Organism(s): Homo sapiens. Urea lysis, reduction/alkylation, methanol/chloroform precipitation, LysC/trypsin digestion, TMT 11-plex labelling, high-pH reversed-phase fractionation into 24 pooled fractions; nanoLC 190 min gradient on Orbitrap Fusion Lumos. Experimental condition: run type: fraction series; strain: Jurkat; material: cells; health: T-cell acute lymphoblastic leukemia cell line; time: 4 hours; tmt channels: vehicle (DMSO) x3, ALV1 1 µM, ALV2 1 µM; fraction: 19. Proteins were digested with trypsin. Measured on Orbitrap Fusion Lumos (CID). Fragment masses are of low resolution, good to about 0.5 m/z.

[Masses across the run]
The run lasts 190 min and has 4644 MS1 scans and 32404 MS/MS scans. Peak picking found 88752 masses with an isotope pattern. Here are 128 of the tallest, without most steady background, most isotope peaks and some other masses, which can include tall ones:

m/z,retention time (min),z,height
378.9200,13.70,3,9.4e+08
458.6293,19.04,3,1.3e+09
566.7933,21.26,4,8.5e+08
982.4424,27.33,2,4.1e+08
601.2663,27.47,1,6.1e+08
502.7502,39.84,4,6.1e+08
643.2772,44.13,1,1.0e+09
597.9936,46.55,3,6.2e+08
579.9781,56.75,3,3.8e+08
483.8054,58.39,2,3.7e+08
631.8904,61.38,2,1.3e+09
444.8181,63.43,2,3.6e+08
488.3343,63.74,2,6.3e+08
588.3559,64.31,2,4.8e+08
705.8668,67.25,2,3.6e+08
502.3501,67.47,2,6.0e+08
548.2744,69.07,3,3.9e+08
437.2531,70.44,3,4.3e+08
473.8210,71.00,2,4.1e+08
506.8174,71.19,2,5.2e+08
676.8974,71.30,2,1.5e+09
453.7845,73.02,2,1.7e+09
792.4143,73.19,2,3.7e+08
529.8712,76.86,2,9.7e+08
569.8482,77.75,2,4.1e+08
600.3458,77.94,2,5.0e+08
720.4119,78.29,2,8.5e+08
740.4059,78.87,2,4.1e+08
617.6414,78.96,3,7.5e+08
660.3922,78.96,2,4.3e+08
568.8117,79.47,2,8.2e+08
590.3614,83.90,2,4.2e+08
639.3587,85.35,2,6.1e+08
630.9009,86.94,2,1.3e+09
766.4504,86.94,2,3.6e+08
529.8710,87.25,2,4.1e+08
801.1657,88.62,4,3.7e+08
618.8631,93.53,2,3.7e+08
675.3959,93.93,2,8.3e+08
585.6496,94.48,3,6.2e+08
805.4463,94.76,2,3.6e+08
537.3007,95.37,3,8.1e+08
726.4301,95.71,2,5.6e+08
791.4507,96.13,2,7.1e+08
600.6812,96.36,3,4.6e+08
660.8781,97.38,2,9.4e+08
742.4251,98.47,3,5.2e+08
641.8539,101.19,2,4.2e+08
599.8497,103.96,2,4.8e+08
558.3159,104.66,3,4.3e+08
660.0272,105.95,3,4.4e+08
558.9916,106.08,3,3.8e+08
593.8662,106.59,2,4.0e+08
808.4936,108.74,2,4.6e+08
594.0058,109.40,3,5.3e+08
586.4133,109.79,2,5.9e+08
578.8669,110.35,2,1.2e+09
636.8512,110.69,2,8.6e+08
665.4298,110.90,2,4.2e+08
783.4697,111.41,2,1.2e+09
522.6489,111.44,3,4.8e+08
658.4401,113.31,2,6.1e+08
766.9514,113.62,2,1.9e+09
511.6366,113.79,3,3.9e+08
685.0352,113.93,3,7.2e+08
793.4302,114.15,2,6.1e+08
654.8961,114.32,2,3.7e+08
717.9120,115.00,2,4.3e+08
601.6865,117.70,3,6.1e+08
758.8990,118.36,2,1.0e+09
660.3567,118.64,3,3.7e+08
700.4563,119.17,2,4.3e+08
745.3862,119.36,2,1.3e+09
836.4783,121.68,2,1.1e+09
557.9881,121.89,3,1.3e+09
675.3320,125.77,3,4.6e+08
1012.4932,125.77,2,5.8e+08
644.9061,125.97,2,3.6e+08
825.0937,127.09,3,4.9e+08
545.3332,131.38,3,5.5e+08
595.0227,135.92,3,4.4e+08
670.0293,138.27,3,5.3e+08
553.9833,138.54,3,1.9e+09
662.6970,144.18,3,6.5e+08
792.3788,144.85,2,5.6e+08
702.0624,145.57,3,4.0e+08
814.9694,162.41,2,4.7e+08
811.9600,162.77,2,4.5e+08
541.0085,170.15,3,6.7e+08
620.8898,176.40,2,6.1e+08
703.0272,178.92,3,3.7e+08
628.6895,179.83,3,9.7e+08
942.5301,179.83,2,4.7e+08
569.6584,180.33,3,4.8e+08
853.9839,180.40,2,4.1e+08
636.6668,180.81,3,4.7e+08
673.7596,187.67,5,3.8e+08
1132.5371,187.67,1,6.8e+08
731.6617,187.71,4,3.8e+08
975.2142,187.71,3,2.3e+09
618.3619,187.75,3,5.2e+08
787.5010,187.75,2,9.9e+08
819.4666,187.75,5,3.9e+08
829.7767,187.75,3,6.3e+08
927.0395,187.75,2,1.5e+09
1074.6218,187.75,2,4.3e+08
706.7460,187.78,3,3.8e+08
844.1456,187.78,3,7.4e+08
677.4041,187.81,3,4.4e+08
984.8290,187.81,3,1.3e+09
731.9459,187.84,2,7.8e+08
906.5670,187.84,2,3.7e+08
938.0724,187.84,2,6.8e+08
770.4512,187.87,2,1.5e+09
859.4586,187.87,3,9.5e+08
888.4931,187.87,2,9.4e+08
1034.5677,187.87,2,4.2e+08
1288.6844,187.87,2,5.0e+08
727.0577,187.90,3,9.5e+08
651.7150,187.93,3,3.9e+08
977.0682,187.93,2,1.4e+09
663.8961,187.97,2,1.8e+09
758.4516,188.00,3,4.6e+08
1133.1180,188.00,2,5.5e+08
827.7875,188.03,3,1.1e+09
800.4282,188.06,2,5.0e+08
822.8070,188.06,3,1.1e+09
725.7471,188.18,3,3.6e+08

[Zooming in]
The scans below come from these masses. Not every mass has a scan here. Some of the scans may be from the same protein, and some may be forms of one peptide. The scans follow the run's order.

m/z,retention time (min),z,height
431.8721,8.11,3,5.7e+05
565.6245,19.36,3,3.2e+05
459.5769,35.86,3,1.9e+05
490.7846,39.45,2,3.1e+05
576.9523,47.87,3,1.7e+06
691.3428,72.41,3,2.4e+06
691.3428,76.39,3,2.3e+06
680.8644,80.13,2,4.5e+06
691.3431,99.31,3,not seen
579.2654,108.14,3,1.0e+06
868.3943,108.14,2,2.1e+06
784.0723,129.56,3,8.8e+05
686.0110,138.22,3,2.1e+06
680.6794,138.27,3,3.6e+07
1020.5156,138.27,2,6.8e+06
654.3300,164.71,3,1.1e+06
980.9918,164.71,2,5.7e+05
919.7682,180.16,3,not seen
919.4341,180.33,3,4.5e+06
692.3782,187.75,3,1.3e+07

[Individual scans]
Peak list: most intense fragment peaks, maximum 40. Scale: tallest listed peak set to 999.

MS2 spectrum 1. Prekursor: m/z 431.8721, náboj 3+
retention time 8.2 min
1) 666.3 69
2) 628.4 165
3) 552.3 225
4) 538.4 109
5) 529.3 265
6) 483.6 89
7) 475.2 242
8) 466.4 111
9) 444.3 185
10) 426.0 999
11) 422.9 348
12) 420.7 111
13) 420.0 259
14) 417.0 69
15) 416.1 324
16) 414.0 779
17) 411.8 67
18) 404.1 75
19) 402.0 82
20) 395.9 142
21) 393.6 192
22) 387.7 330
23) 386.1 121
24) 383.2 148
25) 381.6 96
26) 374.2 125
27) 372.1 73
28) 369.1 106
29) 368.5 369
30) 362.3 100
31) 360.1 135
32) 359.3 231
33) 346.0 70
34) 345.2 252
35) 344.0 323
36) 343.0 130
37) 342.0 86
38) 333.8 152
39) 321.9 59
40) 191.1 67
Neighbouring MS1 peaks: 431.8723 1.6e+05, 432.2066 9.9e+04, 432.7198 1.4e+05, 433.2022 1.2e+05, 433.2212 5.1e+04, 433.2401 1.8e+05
Best match: [+229.1629]-DVPSHSNHGD [99%]
Source protein: Tetratricopeptide repeat protein 14 (TTC14, Q96N46)
Ions assigned:
b9 3+	387.7
a2	416.1
y5	529.3
b8 2+	552.3
b2	444.3
b4	628.4
y6 2+	333.8
b5 2+	383.2
b5-H2O 2+	374.2
b7 2+	483.6
y6	666.3
y2	191.1

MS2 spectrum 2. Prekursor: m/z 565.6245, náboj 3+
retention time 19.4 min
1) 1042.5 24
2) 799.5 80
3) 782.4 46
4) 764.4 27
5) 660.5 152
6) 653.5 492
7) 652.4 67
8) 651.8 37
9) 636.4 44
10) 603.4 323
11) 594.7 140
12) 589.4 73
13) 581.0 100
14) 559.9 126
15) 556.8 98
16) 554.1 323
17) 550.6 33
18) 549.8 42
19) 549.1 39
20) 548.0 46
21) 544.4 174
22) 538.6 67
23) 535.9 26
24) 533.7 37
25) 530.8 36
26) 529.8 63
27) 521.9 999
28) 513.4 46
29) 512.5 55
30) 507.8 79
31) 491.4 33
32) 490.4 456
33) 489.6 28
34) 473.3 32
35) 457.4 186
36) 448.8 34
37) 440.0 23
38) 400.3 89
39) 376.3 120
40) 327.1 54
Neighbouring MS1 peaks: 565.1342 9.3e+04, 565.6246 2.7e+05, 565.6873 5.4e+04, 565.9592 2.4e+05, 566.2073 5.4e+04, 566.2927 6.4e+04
Best match: [+229.1629]-HVDAM[+15.9949]NEYNK[+229.1629] [99%]
Source protein: Tetratricopeptide repeat protein 14 (TTC14, Q96N46)
Ions assigned:
b7 2+	521.9
y3	653.5
y2	490.4
b8 2+	603.4
b6 2+	457.4
b9 2+	660.5
b8-H2O 2+ or b8-NH3 2+	594.7
precursor-H2O 3+	559.9
y1	376.3
b5 2+	400.3
b5	799.5
b4	652.4
y4	782.4
y3-NH3	636.4
y2 13C	491.4
y2-NH3	473.3
y4-H2O	764.4
b7	1042.5

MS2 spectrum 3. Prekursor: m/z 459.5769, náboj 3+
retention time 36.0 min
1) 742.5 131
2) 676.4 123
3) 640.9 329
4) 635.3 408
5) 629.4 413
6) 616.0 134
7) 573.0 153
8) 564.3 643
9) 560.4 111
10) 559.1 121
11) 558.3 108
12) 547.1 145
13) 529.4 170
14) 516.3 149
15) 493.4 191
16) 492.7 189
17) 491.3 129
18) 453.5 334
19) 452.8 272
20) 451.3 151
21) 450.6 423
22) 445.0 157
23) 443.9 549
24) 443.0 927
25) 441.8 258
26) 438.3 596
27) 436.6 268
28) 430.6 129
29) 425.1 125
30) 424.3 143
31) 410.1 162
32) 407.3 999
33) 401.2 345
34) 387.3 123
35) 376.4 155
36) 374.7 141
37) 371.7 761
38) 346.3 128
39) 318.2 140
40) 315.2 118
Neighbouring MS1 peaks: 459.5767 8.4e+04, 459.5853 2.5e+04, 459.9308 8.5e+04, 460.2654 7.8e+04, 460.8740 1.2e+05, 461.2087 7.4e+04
Best match: [+229.1629]-DAAAALAAM[+15.9949]NGR [99%]
Source protein: Nucleolysin TIAR (TIAL1, Q01085)
Ions assigned:
b7 2+	407.3
b8 2+	443.0
b6 2+	371.7
y5	564.3
b5	629.4
y6	635.3
y4	493.4
b9 2+	516.3
y7 2+	374.7
y6 2+	318.2
b6	742.5
y3	346.3
b4	558.3

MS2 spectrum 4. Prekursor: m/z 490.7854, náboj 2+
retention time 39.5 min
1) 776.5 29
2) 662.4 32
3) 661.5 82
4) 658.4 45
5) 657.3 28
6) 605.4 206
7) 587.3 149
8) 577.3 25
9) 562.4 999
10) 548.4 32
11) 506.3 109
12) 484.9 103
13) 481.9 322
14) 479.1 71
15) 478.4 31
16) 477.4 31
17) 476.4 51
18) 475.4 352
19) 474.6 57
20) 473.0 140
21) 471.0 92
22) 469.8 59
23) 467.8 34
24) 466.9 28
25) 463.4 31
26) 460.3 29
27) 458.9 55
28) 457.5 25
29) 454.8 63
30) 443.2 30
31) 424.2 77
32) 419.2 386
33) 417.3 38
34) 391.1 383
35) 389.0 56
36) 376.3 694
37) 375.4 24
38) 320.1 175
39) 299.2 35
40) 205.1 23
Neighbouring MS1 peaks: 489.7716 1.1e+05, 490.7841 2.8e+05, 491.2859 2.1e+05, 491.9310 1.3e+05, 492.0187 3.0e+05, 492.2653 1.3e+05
Best match: FGDVSVK[+229.1629] [99%]
Source protein: RNA-binding protein 15 (RBM15, Q96T37)
Ions assigned:
y3	562.4
y1	376.3
b4	419.2
y2	475.4
precursor-H2O 2+	481.9
b6	605.4
b3	320.1
b6-H2O	587.3
b5	506.3
y4	661.5
y5 2+	389.0
y2 13C	476.4
y6 2+	417.3
y4 13C	662.4
y5	776.5
a6	577.3
b2	205.1

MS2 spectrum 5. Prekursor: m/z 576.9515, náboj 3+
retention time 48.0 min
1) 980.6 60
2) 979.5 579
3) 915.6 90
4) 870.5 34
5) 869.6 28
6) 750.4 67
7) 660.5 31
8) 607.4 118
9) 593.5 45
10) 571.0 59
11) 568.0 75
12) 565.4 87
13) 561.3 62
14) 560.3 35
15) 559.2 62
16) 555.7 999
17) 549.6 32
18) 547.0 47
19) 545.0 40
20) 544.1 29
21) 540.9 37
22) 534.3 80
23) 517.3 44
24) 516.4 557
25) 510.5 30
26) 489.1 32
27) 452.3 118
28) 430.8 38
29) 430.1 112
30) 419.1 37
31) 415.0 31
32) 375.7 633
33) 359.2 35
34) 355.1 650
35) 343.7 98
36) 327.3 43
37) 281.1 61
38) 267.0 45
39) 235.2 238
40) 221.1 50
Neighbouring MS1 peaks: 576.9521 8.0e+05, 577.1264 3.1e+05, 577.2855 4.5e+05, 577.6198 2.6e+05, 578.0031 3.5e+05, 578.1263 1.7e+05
Best match: [+229.1629]-SPM[+15.9949]VGFDPHPPM[+15.9949]R [99%]
Source protein: Isoform 3 of Transducin-like enhancer protein 3 (TLE3, Q04726-3) (or a close relative)
Ions assigned:
y6 2+	375.7
b7	979.5
y4	516.4
b9 2+	607.4
y6	750.4
b3	561.3
b7 13C	980.6
y4 13C	517.3
y5 2+	327.3
y3	419.1
b4	660.5

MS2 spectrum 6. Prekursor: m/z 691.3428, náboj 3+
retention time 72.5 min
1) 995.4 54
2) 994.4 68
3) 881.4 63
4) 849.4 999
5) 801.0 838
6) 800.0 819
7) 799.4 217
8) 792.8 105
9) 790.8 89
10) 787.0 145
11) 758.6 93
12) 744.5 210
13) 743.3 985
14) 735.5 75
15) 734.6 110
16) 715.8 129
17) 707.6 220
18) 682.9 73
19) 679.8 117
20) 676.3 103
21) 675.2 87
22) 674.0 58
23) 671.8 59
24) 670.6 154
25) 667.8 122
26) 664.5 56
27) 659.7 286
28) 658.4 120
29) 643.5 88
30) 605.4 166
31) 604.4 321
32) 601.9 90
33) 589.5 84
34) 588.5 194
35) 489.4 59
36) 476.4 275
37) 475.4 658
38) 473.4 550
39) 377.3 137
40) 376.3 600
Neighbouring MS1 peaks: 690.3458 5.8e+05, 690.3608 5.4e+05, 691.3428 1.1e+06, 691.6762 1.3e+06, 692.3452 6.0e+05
Best match: [+229.1629]-DMQPSM[+15.9949]ESDM[+15.9949]ALVK[+229.1629] [40%]; else [+229.1629]-DM[+15.9949]QPSM[+15.9949]ESDMALVK[+229.1629] [40%]; else [+229.1629]-DM[+15.9949]QPSMESDM[+15.9949]ALVK[+229.1629] [10%]
These differ only in where the modification sits.
Source protein: Microtubule-associated protein 4 (MAP4, P27816)
Ions assigned for the leading candidate:
y2	475.4
y1	376.3
b3	604.4
y4	659.7
b10 2+	707.6
b12 2+ or y12 2+	799.4
y3	588.5
b3 13C	605.4
y1 13C	377.3
y3 13C	589.5

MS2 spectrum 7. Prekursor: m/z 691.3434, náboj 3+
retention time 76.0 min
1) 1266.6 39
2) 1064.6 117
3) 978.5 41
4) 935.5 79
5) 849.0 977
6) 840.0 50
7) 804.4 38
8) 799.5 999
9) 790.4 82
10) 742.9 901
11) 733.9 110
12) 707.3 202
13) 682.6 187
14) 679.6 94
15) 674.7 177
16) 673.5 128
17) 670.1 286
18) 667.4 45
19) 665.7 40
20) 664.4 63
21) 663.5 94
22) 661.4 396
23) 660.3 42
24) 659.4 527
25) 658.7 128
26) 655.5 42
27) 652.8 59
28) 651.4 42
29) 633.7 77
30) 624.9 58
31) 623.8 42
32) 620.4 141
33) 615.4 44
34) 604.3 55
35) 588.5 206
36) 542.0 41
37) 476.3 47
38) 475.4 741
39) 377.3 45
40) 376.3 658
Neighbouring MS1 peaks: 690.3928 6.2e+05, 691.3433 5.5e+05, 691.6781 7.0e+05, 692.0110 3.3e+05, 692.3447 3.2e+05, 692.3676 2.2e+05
Best match: [+229.1629]-DMQPSM[+15.9949]ESDM[+15.9949]ALVK[+229.1629] [50%]; else [+229.1629]-DM[+15.9949]QPSMESDM[+15.9949]ALVK[+229.1629] [35%]; else [+229.1629]-DM[+15.9949]QPSM[+15.9949]ESDMALVK[+229.1629] [10%]
These differ only in where the modification sits.
Source protein: Microtubule-associated protein 4 (MAP4, P27816)
Ions assigned for the leading candidate:
b13 2+	849.0
b11 2+	742.9
y2	475.4
y1	376.3
y4	659.4
y3	588.5
b10 2+	707.3
a4	673.5
b7	1064.6
b11-H2O 2+	733.9
b6	935.5
b9-H2O 2+	624.9
b3	604.3
b13-H2O 2+	840.0
b2	476.3
y1 13C	377.3
y4 13C	660.3
b9	1266.6

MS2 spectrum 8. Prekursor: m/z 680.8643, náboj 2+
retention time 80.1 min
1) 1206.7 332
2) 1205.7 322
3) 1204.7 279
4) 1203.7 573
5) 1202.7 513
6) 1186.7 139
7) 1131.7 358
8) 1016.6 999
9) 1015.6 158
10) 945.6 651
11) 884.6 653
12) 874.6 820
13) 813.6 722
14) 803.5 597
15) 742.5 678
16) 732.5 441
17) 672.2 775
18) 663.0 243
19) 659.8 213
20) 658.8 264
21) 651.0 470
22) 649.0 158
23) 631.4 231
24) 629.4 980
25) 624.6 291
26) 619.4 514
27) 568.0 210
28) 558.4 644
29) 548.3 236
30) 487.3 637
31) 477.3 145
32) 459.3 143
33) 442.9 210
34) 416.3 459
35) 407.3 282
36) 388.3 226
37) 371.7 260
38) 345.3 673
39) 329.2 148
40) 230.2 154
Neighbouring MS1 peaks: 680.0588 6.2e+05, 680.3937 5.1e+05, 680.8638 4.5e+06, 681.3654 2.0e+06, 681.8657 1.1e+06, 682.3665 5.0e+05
Relative to scan 3, the neutral mass is about 15.99 Da lighter. Shared peaks include that scan's b4, b5 and b6. Moved by the same mass: that scan's y4 to 477.3, y5 to 548.3, y6 to 619.4.
Best match: [+229.1629]-DAAAALAAMNGR [99%]
Source protein: Nucleolysin TIAR (TIAL1, Q01085)
Ions assigned:
y11	1016.6
b5	629.4
y9	874.6
precursor-H2O 2+	672.2
b7	813.6
b6	742.5
b1	345.3
b8	884.6
y10	945.6
b4	558.4
b3	487.3
y8	803.5
y6	619.4
b2	416.3
y7	732.5
y5	548.3
a2	388.3
b9	1015.6
y3-NH3	329.2
y4	477.3
a3	459.3
b11	1186.7

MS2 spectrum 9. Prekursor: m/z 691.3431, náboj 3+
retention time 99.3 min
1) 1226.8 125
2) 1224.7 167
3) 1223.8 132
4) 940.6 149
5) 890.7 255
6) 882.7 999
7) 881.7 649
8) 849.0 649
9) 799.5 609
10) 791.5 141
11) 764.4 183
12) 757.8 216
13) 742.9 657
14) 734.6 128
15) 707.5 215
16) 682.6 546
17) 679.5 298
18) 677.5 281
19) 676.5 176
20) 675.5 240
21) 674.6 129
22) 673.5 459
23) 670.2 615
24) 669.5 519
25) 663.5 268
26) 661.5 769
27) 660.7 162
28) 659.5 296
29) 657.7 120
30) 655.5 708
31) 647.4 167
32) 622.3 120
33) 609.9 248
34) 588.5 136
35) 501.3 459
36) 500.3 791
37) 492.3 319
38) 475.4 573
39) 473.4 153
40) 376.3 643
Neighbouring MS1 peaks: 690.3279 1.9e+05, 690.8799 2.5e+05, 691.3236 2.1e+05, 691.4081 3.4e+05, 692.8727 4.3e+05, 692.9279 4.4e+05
Best match: [+229.1629]-DM[+15.9949]QPSMESDM[+15.9949]ALVK[+229.1629] [30%]; else [+229.1629]-DMQPSM[+15.9949]ESDM[+15.9949]ALVK[+229.1629] [30%]; else [+229.1629]-DM[+15.9949]QPSM[+15.9949]ESDMALVK[+229.1629] [30%]
These differ only in where the modification sits.
Source protein: Microtubule-associated protein 4 (MAP4, P27816)
Ions assigned for the leading candidate:
b11 2+	742.9
b13 2+	849.0
y1	376.3
b12 2+	799.5
y2	475.4
b2	492.3
y4	659.5
b10 2+	707.5
y4 13C	660.7
y3	588.5

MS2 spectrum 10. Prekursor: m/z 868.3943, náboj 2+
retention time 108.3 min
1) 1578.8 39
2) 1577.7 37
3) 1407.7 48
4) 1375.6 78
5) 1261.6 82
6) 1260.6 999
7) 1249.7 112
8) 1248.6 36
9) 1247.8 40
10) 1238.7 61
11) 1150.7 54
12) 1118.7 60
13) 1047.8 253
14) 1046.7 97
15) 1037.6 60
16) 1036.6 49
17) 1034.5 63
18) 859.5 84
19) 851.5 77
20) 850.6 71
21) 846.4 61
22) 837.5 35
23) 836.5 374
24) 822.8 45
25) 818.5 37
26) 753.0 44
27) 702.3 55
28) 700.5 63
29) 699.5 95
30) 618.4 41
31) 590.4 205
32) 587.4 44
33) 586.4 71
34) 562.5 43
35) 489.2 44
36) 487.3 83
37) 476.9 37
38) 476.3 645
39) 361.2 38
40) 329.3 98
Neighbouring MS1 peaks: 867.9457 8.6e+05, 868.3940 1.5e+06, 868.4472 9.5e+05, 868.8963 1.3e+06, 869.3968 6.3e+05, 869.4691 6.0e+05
Best match: [+229.1629]-MDPSC[+57.0215]TIGFYC[+57.0215]R [90%]
Source protein: Cysteine protease ATG4C (ATG4C, Q96DT6)
Ions assigned:
y10	1260.6
b2	476.3
precursor-H2O 2+	859.5
y10 13C	1261.6
y11	1375.6
b7	1034.5
b9	1238.7
y5	702.3
b1	361.2

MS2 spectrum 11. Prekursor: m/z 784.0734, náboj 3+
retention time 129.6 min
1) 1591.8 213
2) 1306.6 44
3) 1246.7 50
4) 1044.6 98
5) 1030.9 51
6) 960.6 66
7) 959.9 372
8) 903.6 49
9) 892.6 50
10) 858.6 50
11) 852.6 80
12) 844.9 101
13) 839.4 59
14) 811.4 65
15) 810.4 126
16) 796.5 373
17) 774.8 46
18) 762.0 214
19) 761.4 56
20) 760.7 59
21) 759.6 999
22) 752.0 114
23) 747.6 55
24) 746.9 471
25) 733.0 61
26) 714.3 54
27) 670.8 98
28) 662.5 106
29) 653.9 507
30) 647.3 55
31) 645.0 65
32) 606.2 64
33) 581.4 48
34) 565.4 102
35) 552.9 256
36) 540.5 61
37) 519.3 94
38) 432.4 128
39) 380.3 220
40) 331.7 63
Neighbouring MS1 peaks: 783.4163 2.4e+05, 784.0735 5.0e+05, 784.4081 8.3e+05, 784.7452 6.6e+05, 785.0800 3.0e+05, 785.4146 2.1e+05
Best match: [+229.1629]-DRDLYPDSDWVPPPPPVR [90%]
Source protein: RNA-binding protein 15 (RBM15, Q96T37)
Ions assigned:
y7	759.6
b9 2+	653.9
b10 2+	746.9
b11 2+	796.5
b7 2+	552.9
y7 2+	380.3
b11	1591.8
y6	662.5
y5	565.4
b12 2+	844.9
y9	1044.6
b9-H2O 2+	645.0
y6 2+	331.7
y7 13C	760.7
y11	1246.7
b5	892.6
y8	858.6
b9	1306.6

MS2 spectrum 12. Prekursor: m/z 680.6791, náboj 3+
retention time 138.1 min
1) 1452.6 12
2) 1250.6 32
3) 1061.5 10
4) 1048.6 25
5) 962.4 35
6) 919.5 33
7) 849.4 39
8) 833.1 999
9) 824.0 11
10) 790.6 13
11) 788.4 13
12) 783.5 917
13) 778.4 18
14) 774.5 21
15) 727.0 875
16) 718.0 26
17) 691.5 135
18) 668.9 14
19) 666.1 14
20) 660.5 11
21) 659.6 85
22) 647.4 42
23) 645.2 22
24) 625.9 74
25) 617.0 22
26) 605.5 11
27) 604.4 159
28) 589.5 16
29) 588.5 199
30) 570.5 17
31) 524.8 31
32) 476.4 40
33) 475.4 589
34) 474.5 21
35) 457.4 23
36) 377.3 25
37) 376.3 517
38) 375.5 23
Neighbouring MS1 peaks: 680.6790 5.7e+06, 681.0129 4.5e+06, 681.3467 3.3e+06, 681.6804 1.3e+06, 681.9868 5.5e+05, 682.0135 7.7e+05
Best match: [+229.1629]-DMQPSMESDMALVK[+229.1629] [99%]
Source protein: Microtubule-associated protein 4 (MAP4, P27816)
Ions assigned:
b13 2+	833.1
b11 2+	727.0
y2	475.4
y1	376.3
y3	588.5
b3	604.4
b10 2+	691.5
y4	659.6
b9 2+	625.9
b6	919.5
b9	1250.6
b7 2+	524.8
b11-H2O 2+	718.0
b7	1048.6
y1 13C	377.3
y2-H2O	457.4
b9-H2O 2+	617.0
y3 13C	589.5
y5	790.6
b11	1452.6
y4 13C	660.5
b3 13C	605.5

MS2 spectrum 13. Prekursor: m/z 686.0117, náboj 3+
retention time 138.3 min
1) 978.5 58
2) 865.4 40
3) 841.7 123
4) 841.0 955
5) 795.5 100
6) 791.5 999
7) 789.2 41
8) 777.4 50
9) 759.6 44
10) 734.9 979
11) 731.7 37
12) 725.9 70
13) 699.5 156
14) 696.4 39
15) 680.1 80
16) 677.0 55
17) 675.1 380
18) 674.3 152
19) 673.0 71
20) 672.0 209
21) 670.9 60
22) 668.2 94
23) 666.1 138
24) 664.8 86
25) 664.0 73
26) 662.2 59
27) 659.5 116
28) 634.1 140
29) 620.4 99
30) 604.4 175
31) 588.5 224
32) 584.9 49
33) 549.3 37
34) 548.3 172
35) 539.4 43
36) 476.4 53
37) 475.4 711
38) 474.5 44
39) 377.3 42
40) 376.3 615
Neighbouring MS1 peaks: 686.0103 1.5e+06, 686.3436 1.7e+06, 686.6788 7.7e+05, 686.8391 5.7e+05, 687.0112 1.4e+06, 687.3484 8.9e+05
Against scan 12, this peptide measures about 16.00 Da heavier. Shared peaks include scan 12's b3, y1, y2, y3 and y4. Moved by the same mass, divided by the ion's charge: scan 12's b9 2+ to 634.1, b10 2+ to 699.5, b11 2+ to 734.9, b13 2+ to 841.0.
Best match: [+229.1629]-DMQPSM[+15.9949]ESDMALVK[+229.1629] [60%]; else [+229.1629]-DMQPSMESDM[+15.9949]ALVK[+229.1629] [25%]; else [+229.1629]-DM[+15.9949]QPSMESDMALVK[+229.1629] [10%]
These differ only in where the modification sits.
Source protein: Microtubule-associated protein 4 (MAP4, P27816)
Ions assigned for the leading candidate:
b11 2+	734.9
b13 2+	841.0
y2	475.4
y1	376.3
y3	588.5
b3	604.4
b10 2+	699.5
b9 2+	634.1
y4	659.5
precursor-H2O 3+	680.1
b11-H2O 2+	725.9
y1 13C	377.3

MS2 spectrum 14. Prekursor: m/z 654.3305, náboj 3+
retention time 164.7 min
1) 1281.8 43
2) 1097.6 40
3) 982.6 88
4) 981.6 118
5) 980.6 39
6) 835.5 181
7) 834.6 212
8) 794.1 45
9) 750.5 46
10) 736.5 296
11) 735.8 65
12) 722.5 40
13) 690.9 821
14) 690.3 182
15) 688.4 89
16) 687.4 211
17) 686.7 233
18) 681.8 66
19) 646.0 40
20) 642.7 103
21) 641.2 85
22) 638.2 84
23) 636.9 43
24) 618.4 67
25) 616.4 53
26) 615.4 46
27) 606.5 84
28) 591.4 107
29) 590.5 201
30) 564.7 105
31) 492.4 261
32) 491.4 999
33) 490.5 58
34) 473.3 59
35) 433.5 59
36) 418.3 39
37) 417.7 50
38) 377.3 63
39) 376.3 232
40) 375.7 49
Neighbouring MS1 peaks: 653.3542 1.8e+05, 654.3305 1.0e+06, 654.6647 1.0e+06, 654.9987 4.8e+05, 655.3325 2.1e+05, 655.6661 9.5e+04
Best match: [+229.1629]-DASLAFFDDC[+57.0215]VDK[+229.1629] [99%]
Source protein: C-myc promoter-binding protein (DENND4A, Q7Z401)
Ions assigned:
y2	491.4
y2 13C	492.4
b10 2+	686.7
y1	376.3
b6	834.6
y3	590.5
b7	981.6
y7 2+	564.7
b7 13C	982.6
y8 2+	638.2
b9 2+	606.5
y1 13C	377.3
y2-H2O	473.3
y5 2+	433.5
b4	616.4
b6 2+	417.7
y4	750.5
y6	980.6

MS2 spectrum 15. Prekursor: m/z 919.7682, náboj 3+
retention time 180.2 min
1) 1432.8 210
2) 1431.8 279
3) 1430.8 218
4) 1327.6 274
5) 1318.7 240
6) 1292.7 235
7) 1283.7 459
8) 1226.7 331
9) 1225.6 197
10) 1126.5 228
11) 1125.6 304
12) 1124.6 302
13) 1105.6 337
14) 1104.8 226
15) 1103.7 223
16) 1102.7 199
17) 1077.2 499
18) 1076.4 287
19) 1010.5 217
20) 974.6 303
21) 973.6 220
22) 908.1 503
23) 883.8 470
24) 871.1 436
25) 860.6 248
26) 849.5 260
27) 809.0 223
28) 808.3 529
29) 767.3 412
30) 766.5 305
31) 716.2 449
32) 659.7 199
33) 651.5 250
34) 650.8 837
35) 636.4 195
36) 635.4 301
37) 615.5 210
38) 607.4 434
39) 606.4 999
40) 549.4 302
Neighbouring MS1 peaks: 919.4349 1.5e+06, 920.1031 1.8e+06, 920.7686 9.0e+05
Best match: [+229.1629]-EEFPQIEGSALTTDC[+57.0215]GWGC[+57.0215]TLR via the M+1 peak [90%]
Source protein: Cysteine protease ATG4C (ATG4C, Q96DT6)
Ions assigned:
y5	606.4
b13-H2O 2+	808.3
b11 2+	716.2
b12 2+	766.5
y4	549.4
y9	1124.6
b3	635.4
b17 2+	1076.4
y7	849.5
b5	860.6
b18 2+	1104.8
b6	973.6
b11	1430.8
b7	1102.7
y10	1225.6

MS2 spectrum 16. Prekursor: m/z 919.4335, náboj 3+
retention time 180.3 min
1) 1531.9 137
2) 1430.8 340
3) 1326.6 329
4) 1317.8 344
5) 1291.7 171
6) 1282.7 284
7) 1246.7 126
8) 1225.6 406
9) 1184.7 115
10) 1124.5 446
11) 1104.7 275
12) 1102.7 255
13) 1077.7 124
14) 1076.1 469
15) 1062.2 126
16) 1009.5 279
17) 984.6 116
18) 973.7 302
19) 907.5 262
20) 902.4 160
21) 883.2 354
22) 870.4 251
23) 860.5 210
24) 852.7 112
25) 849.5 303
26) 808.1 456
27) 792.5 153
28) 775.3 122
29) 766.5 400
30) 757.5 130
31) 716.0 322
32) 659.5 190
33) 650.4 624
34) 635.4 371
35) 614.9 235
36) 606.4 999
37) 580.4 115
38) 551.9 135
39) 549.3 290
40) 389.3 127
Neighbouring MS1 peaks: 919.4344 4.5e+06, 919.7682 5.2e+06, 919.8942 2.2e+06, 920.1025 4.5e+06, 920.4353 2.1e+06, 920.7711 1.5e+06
Best match: [+229.1629]-EEFPQIEGSALTTDC[+57.0215]GWGC[+57.0215]TLR [99%]
Source protein: Cysteine protease ATG4C (ATG4C, Q96DT6)
Ions assigned:
y5	606.4
b17 2+	1076.1
b13-H2O 2+	808.1
y9	1124.5
y10	1225.6
b12 2+	766.5
b3	635.4
b10	1317.8
b11	1430.8
y11	1326.6
b11 2+	716.0
y7	849.5
b6	973.7
y4	549.3
b21-H2O 2+	1282.7
y8	1009.5
b18 2+	1104.7
b7	1102.7
b5	860.5
b10 2+	659.5
b21 2+	1291.7
y6	792.5
b12	1531.9
b7 2+	551.9
b12-H2O 2+	757.5
y3	389.3
b9	1246.7
b8 2+	580.4
b19 2+	1184.7

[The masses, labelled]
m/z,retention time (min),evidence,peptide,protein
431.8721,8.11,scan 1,[+229.1629]-DVPSHSNHGD,TTC14
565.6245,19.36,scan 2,[+229.1629]-HVDAM[+15.9949]NEYNK[+229.1629],TTC14
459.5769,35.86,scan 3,[+229.1629]-DAAAALAAM[+15.9949]NGR,TIAL1
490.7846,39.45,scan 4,FGDVSVK[+229.1629],RBM15
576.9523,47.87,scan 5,[+229.1629]-SPM[+15.9949]VGFDPHPPM[+15.9949]R,TLE3 (or a close relative)
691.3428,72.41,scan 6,[+229.1629]-DMQPSM[+15.9949]ESDM[+15.9949]ALVK[+229.1629] (site uncertain),MAP4
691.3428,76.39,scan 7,[+229.1629]-DMQPSM[+15.9949]ESDM[+15.9949]ALVK[+229.1629] (site uncertain),MAP4
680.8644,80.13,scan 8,[+229.1629]-DAAAALAAMNGR,TIAL1
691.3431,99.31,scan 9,[+229.1629]-DM[+15.9949]QPSMESDM[+15.9949]ALVK[+229.1629] (site uncertain),MAP4
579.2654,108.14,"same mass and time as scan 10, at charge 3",[+229.1629]-MDPSC[+57.0215]TIGFYC[+57.0215]R,ATG4C
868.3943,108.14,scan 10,[+229.1629]-MDPSC[+57.0215]TIGFYC[+57.0215]R,ATG4C
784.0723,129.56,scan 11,[+229.1629]-DRDLYPDSDWVPPPPPVR,RBM15
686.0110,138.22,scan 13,[+229.1629]-DMQPSM[+15.9949]ESDMALVK[+229.1629] (site uncertain),MAP4
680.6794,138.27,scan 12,[+229.1629]-DMQPSMESDMALVK[+229.1629],MAP4
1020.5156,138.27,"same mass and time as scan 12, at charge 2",[+229.1629]-DMQPSMESDMALVK[+229.1629],MAP4
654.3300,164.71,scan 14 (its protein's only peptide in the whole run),[+229.1629]-DASLAFFDDC[+57.0215]VDK[+229.1629],DENND4A (rests on one peptide)
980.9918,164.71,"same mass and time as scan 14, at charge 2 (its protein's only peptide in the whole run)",[+229.1629]-DASLAFFDDC[+57.0215]VDK[+229.1629],DENND4A (rests on one peptide)
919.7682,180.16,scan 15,[+229.1629]-EEFPQIEGSALTTDC[+57.0215]GWGC[+57.0215]TLR via the M+1 peak,ATG4C
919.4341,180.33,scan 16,[+229.1629]-EEFPQIEGSALTTDC[+57.0215]GWGC[+57.0215]TLR,ATG4C
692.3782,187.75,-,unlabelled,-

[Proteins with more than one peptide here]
- Scans 1 and 2: 2 peptides of Tetratricopeptide repeat protein 14 (TTC14, Q96N46). These scans cover residues 169-178 and 323-332 of its 770 residues.
- Scans 4 and 11: 2 peptides of RNA-binding protein 15 (RBM15, Q96T37). These scans cover residues 197-203 and 577-594 of its 977 residues.
- Scans 10, 15 and 16: 2 peptides of Cysteine protease ATG4C (ATG4C, Q96DT6). These scans cover residues 93-114 and 378-389 of its 458 residues.